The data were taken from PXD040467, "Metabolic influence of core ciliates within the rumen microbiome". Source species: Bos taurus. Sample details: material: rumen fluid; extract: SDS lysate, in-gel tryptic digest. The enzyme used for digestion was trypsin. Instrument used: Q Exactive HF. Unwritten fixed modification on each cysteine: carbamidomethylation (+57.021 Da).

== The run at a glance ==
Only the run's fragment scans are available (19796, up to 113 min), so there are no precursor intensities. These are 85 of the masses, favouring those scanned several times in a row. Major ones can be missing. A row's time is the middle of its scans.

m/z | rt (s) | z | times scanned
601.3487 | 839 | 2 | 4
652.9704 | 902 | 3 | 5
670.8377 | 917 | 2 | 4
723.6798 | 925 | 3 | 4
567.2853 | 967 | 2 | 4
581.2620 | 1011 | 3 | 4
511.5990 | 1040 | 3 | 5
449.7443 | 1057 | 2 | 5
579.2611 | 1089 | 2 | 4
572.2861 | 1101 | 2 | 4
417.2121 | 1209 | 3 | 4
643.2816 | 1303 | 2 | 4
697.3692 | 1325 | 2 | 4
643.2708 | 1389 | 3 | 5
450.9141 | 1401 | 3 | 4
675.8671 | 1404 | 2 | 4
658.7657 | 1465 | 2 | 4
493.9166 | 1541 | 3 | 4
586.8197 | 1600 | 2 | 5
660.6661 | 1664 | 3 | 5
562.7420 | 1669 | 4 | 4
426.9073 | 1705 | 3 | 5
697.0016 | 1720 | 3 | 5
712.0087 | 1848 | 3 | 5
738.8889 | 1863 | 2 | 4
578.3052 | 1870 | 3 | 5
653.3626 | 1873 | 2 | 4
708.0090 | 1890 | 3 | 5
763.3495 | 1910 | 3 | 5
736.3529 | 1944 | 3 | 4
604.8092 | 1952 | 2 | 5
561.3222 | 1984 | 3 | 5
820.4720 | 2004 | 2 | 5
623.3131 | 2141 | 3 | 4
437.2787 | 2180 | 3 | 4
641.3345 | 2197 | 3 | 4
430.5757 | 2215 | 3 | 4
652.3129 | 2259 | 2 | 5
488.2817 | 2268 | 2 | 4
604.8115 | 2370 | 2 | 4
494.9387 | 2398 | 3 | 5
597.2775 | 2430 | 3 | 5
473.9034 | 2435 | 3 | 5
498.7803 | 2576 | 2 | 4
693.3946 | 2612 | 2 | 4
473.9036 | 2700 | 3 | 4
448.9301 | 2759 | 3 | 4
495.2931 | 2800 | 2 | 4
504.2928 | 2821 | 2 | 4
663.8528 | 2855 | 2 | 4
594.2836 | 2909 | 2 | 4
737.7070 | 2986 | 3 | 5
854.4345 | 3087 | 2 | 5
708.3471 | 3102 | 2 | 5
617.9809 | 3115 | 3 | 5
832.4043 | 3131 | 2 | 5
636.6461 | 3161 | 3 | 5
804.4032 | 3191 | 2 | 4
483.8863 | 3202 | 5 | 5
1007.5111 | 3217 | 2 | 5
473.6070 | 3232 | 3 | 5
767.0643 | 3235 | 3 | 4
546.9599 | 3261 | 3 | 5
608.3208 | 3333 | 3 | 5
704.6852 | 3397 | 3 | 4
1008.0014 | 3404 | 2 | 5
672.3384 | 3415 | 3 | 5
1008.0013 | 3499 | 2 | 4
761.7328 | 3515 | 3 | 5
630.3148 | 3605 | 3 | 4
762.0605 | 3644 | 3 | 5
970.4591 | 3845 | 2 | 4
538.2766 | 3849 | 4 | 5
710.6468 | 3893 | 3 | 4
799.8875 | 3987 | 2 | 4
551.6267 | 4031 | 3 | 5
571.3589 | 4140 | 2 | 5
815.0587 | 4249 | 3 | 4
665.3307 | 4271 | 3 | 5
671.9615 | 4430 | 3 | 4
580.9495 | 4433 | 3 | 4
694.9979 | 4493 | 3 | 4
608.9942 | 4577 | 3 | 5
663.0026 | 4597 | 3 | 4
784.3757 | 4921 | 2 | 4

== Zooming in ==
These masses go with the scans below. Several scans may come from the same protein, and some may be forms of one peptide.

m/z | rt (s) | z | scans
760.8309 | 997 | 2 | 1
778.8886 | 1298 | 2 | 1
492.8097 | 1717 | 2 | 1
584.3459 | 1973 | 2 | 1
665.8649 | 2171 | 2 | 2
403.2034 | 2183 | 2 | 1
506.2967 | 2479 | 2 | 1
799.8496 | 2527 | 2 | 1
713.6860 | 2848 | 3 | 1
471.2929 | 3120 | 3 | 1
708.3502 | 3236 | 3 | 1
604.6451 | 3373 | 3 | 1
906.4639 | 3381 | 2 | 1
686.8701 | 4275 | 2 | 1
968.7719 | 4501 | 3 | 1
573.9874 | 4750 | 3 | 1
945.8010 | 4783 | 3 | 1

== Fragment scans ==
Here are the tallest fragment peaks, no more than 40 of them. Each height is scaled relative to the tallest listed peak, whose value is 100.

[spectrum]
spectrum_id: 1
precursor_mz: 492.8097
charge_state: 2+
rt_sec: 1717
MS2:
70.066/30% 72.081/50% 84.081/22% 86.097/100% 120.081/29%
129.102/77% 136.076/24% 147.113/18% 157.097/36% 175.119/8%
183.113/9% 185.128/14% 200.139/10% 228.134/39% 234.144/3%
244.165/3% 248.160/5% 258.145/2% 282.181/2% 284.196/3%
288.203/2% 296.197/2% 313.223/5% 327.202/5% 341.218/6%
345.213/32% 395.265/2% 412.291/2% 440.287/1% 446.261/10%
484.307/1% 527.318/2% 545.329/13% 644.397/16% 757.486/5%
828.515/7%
Peptide call: GVALVVTPTK (99%)
Protein: Fc gamma binding protein (FCGBP, A0AAA9SGY6)
Assignments: 70.066 (imm. P) | 72.081 (imm. V) | 84.081 (imm. K-17) | 86.097 (imm. L/I) | 129.102 (a2) | 147.113 (y1) | 157.097 (b2) | 185.128 (internal AL) | 200.139 (a3) | 228.134 (b3) | 248.160 (y2) | 284.196 (internal VAL) | 313.223 (a4) | 327.202 (y3-18) | 341.218 (b4) | 345.213 (y3) | 412.291 (a5) | 440.287 (b5) | 446.261 (y4) | 527.318 (y5-18) | 545.329 (y5) | 644.397 (y6) | 757.486 (y7) | 828.515 (y8)

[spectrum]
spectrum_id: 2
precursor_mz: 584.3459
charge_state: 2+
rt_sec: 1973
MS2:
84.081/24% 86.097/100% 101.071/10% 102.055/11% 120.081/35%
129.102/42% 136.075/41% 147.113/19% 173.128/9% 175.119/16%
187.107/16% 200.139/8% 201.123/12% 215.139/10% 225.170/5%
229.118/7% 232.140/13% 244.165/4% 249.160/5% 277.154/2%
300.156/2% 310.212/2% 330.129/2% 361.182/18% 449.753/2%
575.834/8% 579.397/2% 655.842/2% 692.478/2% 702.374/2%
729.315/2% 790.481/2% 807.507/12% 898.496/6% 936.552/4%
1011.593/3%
Peptide call: RLPVLLDEGR (99%)
Protein: Fc gamma binding protein (FCGBP, A0AAA9SGY6)
Assignments: 86.097 (imm. L/I) | 102.055 (imm. E) | 175.119 (y1) | 201.123 (internal LD-28) | 229.118 (internal LD) | 232.140 (y2) | 310.212 (internal LPV) | 361.182 (y3) | 449.753 (y8^2) | 575.834 (p-17^2) | 579.397 (b5) | 692.478 (b6) | 702.374 (y6) | 790.481 (b7-17) | 807.507 (b7) | 898.496 (y8) | 936.552 (b8)

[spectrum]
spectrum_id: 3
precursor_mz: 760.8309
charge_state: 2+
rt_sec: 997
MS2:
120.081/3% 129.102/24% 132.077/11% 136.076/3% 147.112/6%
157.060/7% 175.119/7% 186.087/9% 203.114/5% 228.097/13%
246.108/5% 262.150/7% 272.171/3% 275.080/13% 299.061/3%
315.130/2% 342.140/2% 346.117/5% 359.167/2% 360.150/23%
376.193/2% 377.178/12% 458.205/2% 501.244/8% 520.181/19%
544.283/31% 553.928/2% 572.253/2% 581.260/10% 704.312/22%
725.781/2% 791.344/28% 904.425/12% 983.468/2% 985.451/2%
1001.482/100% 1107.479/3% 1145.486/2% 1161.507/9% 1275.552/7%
Peptide call: SSANCPLSCPANSR (99%)
Protein: Fc gamma binding protein (FCGBP, A0AAA9SGY6)
Assignments: 157.060 (b2-18) | 175.119 (y1) | 186.087 (internal AN) | 228.097 (b3-18) | 246.108 (b3) | 262.150 (y2) | 275.080 (internal NC) | 342.140 (b4-18) | 346.117 (internal ANC) | 359.167 (y3-17) | 360.150 (b4) | 376.193 (y3) | 458.205 (internal CPLS) | 501.244 (y9^2) | 520.181 (b5) | 544.283 (y5) | 572.253 (y10-18^2) | 581.260 (y10^2) | 704.312 (y6) | 791.344 (y7) | 904.425 (y8) | 983.468 (y9-18) | 1001.482 (y9) | 1161.507 (y10) | 1275.552 (y11)

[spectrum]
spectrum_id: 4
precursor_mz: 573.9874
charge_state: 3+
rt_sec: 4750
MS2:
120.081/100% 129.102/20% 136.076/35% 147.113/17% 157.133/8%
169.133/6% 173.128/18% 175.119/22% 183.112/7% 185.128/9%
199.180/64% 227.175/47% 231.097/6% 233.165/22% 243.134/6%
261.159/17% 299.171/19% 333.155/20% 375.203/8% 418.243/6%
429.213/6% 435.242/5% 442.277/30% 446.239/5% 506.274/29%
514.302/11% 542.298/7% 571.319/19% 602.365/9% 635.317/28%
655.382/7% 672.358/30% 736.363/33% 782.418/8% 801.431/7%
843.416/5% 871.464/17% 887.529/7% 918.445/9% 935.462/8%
Peptide call: ILLANFLAQTEALM(ox)R (98%)
Protein: Glucose-6-phosphate isomerase (GPI, Q3ZBD7)
Assignments: 120.081 (imm. F) | 157.133 (internal LA-28) | 175.119 (y1) | 185.128 (internal LA) | 199.180 (a2) | 227.175 (b2) | 231.097 (internal TE) | 233.165 (internal FL-28) | 261.159 (internal FL) | 299.171 (internal LAN) | 333.155 (internal ANF) | 375.203 (internal NFL) | 435.242 (y3) | 442.277 (y4-64) | 446.239 (internal LANF) | 506.274 (y4) | 571.319 (y5-64) | 635.317 (y5) | 655.382 (b6-17) | 736.363 (y6) | 871.464 (y8-64) | 935.462 (y8)

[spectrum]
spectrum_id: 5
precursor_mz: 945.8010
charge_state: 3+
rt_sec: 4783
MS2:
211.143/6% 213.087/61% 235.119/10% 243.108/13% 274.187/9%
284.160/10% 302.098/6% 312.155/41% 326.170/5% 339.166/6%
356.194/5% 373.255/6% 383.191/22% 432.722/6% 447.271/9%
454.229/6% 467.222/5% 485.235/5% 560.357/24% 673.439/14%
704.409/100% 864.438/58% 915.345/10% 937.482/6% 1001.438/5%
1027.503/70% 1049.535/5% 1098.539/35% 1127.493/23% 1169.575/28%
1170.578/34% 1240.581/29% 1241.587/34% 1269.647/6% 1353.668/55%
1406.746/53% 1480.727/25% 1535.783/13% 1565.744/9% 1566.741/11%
Peptide call: DGETYDPHLVLIPDVAAYCPAYVVR at M+2 (99%)
Protein: Fc gamma binding protein (FCGBP, A0AAA9SGY6)
Assignments: 211.143 (internal IP) | 213.087 (internal DP) | 235.119 (internal PH) | 274.187 (y2) | 302.098 (b3) | 312.155 (internal PDV) | 326.170 (internal IPD) | 373.255 (y3) | 383.191 (internal PDVA) | 432.722 (y7^2) | 447.271 (internal PHLV) | 454.229 (internal PDVAA) | 560.357 (internal PHLVL) | 673.439 (internal PHLVLI) | 704.409 (y6) | 864.438 (y7) | 915.345 (b8) | 1027.503 (y8) | 1098.539 (y9) | 1127.493 (b10) | 1169.575 (y10) | 1170.578 (y10 isotope) | 1240.581 (b11) | 1241.587 (b11 isotope) | 1353.668 (b12) | 1480.727 (y13) | 1565.744 (b14) | 1566.741 (b14 isotope)

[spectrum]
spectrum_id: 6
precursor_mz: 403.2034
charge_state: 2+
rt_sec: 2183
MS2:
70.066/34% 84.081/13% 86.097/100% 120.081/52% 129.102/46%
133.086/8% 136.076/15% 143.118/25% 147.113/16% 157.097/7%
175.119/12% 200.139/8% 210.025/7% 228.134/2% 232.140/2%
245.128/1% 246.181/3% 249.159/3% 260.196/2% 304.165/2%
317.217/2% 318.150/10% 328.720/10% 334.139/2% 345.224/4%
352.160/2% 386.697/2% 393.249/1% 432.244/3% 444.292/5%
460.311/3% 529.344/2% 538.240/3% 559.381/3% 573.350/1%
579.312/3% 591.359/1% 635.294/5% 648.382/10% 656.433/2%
Peptide call: not identified

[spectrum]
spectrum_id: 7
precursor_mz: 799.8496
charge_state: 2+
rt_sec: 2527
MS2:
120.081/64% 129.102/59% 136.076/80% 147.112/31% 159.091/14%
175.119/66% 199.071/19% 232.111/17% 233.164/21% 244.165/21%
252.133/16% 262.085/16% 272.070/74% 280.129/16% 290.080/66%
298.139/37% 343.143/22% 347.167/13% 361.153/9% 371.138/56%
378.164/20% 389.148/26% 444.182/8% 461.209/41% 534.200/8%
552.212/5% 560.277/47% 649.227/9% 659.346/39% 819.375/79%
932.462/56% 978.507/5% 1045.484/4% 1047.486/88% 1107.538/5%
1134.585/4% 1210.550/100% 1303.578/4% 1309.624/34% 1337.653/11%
Peptide call: ECVYDLCVVNGDR (99%)
Protein: Fc gamma binding protein (FCGBP, A0AAA9SGY6)
Assignments: 136.076 (imm. Y) | 175.119 (y1) | 262.085 (a2) | 272.070 (b2-18) | 290.080 (b2) | 347.167 (y3) | 361.153 (a3) | 371.138 (b3-18) | 378.164 (internal VYD) | 389.148 (b3) | 444.182 (y4-17) | 461.209 (y4) | 534.200 (b4-18) | 552.212 (b4) | 560.277 (y5) | 649.227 (b5-18) | 659.346 (y6) | 819.375 (y7) | 932.462 (y8) | 1047.486 (y9) | 1210.550 (y10) | 1309.624 (y11)

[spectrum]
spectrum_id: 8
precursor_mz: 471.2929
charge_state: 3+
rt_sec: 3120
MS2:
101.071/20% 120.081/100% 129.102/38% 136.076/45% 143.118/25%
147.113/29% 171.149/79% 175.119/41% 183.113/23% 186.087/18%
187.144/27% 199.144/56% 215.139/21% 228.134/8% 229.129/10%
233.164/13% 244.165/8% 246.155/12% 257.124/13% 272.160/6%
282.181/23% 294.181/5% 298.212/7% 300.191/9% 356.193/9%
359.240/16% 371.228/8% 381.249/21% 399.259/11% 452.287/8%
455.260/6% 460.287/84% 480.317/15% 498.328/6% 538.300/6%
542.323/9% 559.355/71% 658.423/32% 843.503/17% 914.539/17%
Peptide call: VVVTVAGQVVTLAR (99%)
Protein: Fc gamma binding protein (FCGBP, A0AAA9SGY6)
Assignments: 101.071 (imm. Q) | 171.149 (a2) | 175.119 (y1) | 186.087 (internal GQ) | 187.144 (internal TL-28) | 199.144 (b2) | 215.139 (internal TL) | 228.134 (internal QV) | 229.129 (y2-17) | 246.155 (y2) | 257.124 (internal AGQ) | 272.160 (internal TVA) | 282.181 (internal VVT-18) | 298.212 (b3) | 300.191 (internal VVT) | 356.193 (internal VAGQ) | 359.240 (y3) | 371.228 (internal VTVA) | 381.249 (b4-18) | 399.259 (b4) | 460.287 (y4) | 480.317 (b5-18) | 498.328 (b5) | 542.323 (y5-17) | 559.355 (y5) | 658.423 (y6) | 843.503 (y8) | 914.539 (y9)

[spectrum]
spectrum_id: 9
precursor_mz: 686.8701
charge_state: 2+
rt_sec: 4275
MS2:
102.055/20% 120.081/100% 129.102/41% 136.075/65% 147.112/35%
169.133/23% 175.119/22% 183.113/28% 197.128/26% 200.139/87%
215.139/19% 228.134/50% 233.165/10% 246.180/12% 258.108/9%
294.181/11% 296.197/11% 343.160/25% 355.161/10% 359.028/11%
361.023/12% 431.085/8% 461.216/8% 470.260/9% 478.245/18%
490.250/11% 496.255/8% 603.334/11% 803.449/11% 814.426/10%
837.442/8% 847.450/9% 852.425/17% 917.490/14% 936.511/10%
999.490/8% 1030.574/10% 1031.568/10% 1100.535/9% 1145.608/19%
Peptide call: NLDLNSIIDEVK (99%)
Protein: Keratin, type II cytoskeletal 1 (KRT1, G3N0V2) (or a close relative)
Assignments: 102.055 (imm. E) | 129.102 (y1-18) | 147.112 (y1) | 200.139 (a2) | 228.134 (b2) | 246.180 (y2) | 343.160 (b3) | 490.250 (y4) | 603.334 (y5) | 803.449 (y7) | 917.490 (y8) | 1030.574 (y9) | 1145.608 (y10)

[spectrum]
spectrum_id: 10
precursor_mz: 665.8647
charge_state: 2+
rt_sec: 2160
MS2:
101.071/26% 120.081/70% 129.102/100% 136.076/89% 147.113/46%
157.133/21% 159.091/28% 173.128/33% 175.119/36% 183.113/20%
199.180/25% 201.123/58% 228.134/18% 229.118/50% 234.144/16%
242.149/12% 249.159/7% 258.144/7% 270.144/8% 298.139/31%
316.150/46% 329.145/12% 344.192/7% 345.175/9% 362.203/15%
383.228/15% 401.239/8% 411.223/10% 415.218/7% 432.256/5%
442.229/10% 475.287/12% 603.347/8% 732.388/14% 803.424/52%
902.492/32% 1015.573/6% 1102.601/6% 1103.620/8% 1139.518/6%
Peptide call: LDSLVAEQLQSK (99%)
Protein: Fc gamma binding protein (FCGBP, A0AAA9SGY6)
Assignments: 101.071 (imm. Q) | 129.102 (y1-18) | 147.113 (y1) | 201.123 (a2) | 229.118 (b2) | 234.144 (y2) | 242.149 (internal QL) | 298.139 (b3-18) | 316.150 (b3) | 329.145 (internal AEQ) | 344.192 (y3-18) | 345.175 (y3-17) | 362.203 (y3) | 411.223 (b4-18) | 415.218 (internal DSLV) | 442.229 (internal AEQL) | 475.287 (y4) | 603.347 (y5) | 732.388 (y6) | 803.424 (y7) | 902.492 (y8) | 1015.573 (y9) | 1102.601 (y10)

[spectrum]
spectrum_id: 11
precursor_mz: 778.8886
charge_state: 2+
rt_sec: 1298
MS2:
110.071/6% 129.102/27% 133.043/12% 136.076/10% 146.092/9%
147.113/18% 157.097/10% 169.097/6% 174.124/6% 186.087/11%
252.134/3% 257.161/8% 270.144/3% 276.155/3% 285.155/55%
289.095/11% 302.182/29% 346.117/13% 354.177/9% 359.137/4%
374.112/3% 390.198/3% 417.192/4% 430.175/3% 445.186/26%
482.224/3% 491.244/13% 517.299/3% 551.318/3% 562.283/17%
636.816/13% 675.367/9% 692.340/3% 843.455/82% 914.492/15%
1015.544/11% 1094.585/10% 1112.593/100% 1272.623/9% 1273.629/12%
Peptide call: no reliable match

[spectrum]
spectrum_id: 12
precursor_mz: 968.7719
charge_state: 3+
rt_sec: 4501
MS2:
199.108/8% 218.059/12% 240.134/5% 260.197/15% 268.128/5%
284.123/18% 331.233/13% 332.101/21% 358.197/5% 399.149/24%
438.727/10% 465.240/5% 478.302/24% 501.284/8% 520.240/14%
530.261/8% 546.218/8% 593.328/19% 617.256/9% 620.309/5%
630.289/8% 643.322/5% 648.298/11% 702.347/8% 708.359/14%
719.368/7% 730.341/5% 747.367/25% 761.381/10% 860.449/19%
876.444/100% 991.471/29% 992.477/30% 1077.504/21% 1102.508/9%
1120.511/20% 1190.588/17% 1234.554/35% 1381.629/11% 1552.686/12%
Peptide call: VPTSYAGALCGLCGNFNEDPADDFALK at M+2 (95%)
Protein: Fc gamma binding protein (FCGBP, A0AAA9SGY6)
Assignments: 199.108 (internal PT) | 218.059 (internal CG) | 260.197 (y2) | 284.123 (internal DPA) | 331.233 (y3) | 332.101 (internal CGN) | 399.149 (internal DPAD) | 438.727 (y8^2) | 478.302 (y4) | 520.240 (internal PTSYA) | 530.261 (b5-18) | 546.218 (internal PADDF) | 593.328 (y5) | 617.256 (internal PADDFA) | 708.359 (y6) | 719.368 (a8) | 747.367 (b8) | 761.381 (y7-18) | 860.449 (b9) | 876.444 (y8) | 991.471 (y9) | 992.477 (y9 isotope) | 1077.504 (b11) | 1102.508 (y10-18) | 1120.511 (y10) | 1190.588 (b12) | 1234.554 (y11) | 1381.629 (y12) | 1552.686 (y14)

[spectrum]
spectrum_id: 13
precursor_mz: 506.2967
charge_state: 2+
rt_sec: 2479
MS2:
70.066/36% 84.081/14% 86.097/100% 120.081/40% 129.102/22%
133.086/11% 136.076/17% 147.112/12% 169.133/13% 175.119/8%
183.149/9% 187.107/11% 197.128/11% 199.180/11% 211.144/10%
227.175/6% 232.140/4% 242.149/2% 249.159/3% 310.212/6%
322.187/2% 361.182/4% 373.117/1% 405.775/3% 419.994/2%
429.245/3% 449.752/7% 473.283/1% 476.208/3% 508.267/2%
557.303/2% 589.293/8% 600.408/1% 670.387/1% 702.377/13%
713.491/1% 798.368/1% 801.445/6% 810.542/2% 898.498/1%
Compared with scan 2, the neutral mass is about 156.10 Da lighter. Shared peaks include that scan's y1, y2, y3, y6, y8 and y8^2.
Peptide call: LPVLLDEGR (99%)
Protein: Fc gamma binding protein (FCGBP, A0AAA9SGY6)
Assignments: 70.066 (imm. P) | 86.097 (imm. L/I) | 169.133 (internal PV-28) | 175.119 (y1) | 183.149 (a2) | 197.128 (internal PV) | 199.180 (internal LL-28) | 211.144 (b2) | 227.175 (internal LL) | 232.140 (y2) | 310.212 (b3) | 361.182 (y3) | 449.752 (y8^2) | 476.208 (y4) | 589.293 (y5) | 702.377 (y6) | 801.445 (y7) | 898.498 (y8)

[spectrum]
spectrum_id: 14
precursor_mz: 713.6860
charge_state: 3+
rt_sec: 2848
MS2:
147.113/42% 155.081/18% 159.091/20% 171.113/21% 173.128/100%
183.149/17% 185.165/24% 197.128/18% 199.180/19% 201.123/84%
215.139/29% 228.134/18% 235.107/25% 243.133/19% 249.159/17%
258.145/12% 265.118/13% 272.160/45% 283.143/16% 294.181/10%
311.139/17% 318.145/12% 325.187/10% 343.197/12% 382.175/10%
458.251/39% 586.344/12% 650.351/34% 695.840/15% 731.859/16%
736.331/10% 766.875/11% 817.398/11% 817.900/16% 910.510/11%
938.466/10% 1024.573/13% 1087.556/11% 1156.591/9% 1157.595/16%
Peptide call: SLAAYTAACQAAGM(ox)AVKPWR (90%)
Protein: Fc gamma binding protein (FCGBP, A0AAA9SGY6)
Assignments: 159.091 (imm. W) | 171.113 (internal AV) | 173.128 (a2) | 201.123 (b2) | 235.107 (internal AY) | 265.118 (internal YT) | 272.160 (b3) | 318.145 (internal M(ox)AV) | 325.187 (b4-18) | 343.197 (b4) | 458.251 (y3) | 586.344 (y4) | 695.840 (y12^2) | 766.875 (y14^2) | 817.398 (y15^2) | 817.900 (y15^2 isotope)

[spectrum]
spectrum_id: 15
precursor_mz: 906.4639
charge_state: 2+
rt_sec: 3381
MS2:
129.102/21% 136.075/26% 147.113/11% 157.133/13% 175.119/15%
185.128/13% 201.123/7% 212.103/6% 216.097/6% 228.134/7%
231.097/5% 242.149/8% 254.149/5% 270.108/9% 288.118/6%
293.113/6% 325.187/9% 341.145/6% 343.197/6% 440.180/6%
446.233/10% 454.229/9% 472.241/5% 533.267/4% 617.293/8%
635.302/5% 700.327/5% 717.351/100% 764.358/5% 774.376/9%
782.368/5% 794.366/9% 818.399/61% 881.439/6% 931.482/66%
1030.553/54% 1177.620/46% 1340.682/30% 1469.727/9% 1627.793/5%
Peptide call: ALGTEYFVLTPSSPSSR (99%)
Protein: Fc gamma binding protein (FCGBP, A0AAA9SGY6)
Assignments: 136.075 (imm. Y) | 157.133 (a2) | 175.119 (y1) | 185.128 (b2) | 231.097 (internal TE) | 242.149 (b3) | 270.108 (internal GTE-18) | 288.118 (internal GTE) | 293.113 (internal EY) | 325.187 (b4-18) | 343.197 (b4) | 440.180 (internal EYF) | 446.233 (y4) | 454.229 (b5-18) | 472.241 (b5) | 533.267 (y5) | 617.293 (b6-18) | 635.302 (b6) | 700.327 (y7-17) | 717.351 (y7) | 764.358 (b7-18) | 782.368 (b7) | 818.399 (y8) | 881.439 (b8) | 931.482 (y9) | 1030.553 (y10) | 1177.620 (y11) | 1340.682 (y12) | 1469.727 (y13) | 1627.793 (y15)

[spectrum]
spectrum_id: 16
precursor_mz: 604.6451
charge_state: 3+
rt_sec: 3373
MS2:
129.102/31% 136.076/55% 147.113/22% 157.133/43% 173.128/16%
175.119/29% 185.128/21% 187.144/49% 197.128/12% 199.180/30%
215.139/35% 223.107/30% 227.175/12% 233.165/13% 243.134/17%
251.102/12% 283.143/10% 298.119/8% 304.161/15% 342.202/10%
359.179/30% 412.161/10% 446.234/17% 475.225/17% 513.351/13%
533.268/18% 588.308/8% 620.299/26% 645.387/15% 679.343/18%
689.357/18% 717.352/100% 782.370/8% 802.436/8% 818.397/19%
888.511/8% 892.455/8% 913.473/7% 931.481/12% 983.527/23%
Same neutral mass as scan 15, in a different charge state and at about the same time. Recurring here: that scan's b2, b7, y1, y4, y5, y7, y8 and y9.
Peptide call: ALGTEYFVLTPSSPSSR (99%)
Protein: Fc gamma binding protein (FCGBP, A0AAA9SGY6)
Assignments: 136.076 (imm. Y) | 157.133 (a2) | 175.119 (y1) | 185.128 (b2) | 187.144 (internal LT-28) | 197.128 (internal LT-18) | 215.139 (internal LT) | 359.179 (y7^2) | 446.234 (y4) | 533.268 (y5) | 620.299 (y6) | 717.352 (y7) | 782.370 (b7) | 818.397 (y8) | 913.473 (y9-18) | 931.481 (y9)

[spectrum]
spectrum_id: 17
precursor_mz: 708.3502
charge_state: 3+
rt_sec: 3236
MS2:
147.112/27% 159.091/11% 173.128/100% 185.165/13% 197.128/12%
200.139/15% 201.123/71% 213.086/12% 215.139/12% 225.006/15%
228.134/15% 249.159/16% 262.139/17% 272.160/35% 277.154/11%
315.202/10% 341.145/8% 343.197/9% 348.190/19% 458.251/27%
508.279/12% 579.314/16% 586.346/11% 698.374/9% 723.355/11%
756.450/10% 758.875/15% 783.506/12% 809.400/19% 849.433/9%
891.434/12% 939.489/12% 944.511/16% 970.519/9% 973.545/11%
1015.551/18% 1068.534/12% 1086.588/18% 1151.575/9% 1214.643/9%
Relative to scan 14, this peptide measures about 16.01 Da lighter. The peaks in common include that scan's b2, b3, b4, y3 and y4. Shifted by that mass, divided by the ion's charge: scan 14's y14^2 to 758.875, y15^2 to 809.400.
Peptide call: SLAAYTAACQAAGMAVKPWR (90%)
Protein: Fc gamma binding protein (FCGBP, A0AAA9SGY6)
Assignments: 159.091 (imm. W) | 173.128 (a2) | 201.123 (b2) | 272.160 (b3) | 315.202 (a4) | 343.197 (b4) | 458.251 (y3) | 508.279 (y9^2) | 586.346 (y4) | 723.355 (y13^2) | 756.450 (y6) | 758.875 (y14^2) | 809.400 (y15^2) | 944.511 (y8) | 1015.551 (y9) | 1086.588 (y10) | 1214.643 (y11)

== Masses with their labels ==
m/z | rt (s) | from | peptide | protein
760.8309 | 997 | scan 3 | SSANCPLSCPANSR | FCGBP
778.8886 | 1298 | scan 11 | unknown | -
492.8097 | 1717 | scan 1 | GVALVVTPTK | FCGBP
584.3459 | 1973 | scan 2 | RLPVLLDEGR | FCGBP
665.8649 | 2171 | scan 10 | LDSLVAEQLQSK | FCGBP
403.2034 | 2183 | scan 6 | unknown | -
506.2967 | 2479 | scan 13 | LPVLLDEGR | FCGBP
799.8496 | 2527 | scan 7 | ECVYDLCVVNGDR | FCGBP
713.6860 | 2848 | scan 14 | SLAAYTAACQAAGM(ox)AVKPWR | FCGBP
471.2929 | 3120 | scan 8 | VVVTVAGQVVTLAR | FCGBP
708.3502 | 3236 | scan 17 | SLAAYTAACQAAGMAVKPWR | FCGBP
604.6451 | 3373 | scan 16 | ALGTEYFVLTPSSPSSR | FCGBP
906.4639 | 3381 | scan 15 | ALGTEYFVLTPSSPSSR | FCGBP
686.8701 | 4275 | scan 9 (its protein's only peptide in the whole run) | NLDLNSIIDEVK | KRT1 (or a close relative) (rests on one peptide)
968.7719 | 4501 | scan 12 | VPTSYAGALCGLCGNFNEDPADDFALK at M+2 | FCGBP
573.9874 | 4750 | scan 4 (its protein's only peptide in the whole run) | ILLANFLAQTEALM(ox)R | GPI (rests on one peptide)
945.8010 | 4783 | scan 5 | DGETYDPHLVLIPDVAAYCPAYVVR at M+2 | FCGBP

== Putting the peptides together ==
- Scans 1, 2, 3, 5, 7, 8, 10, 12, 13, 14, 15, 16 and 17: 11 peptides of Fc gamma binding protein (FCGBP, A0AAA9SGY6). These scans cover residues 138-154, 325-349, 356-365, 698-710, 736-749, 990-1016, 1050-1061, 1336-1345, 2507-2520 and 2690-2709 of its 3001 residues.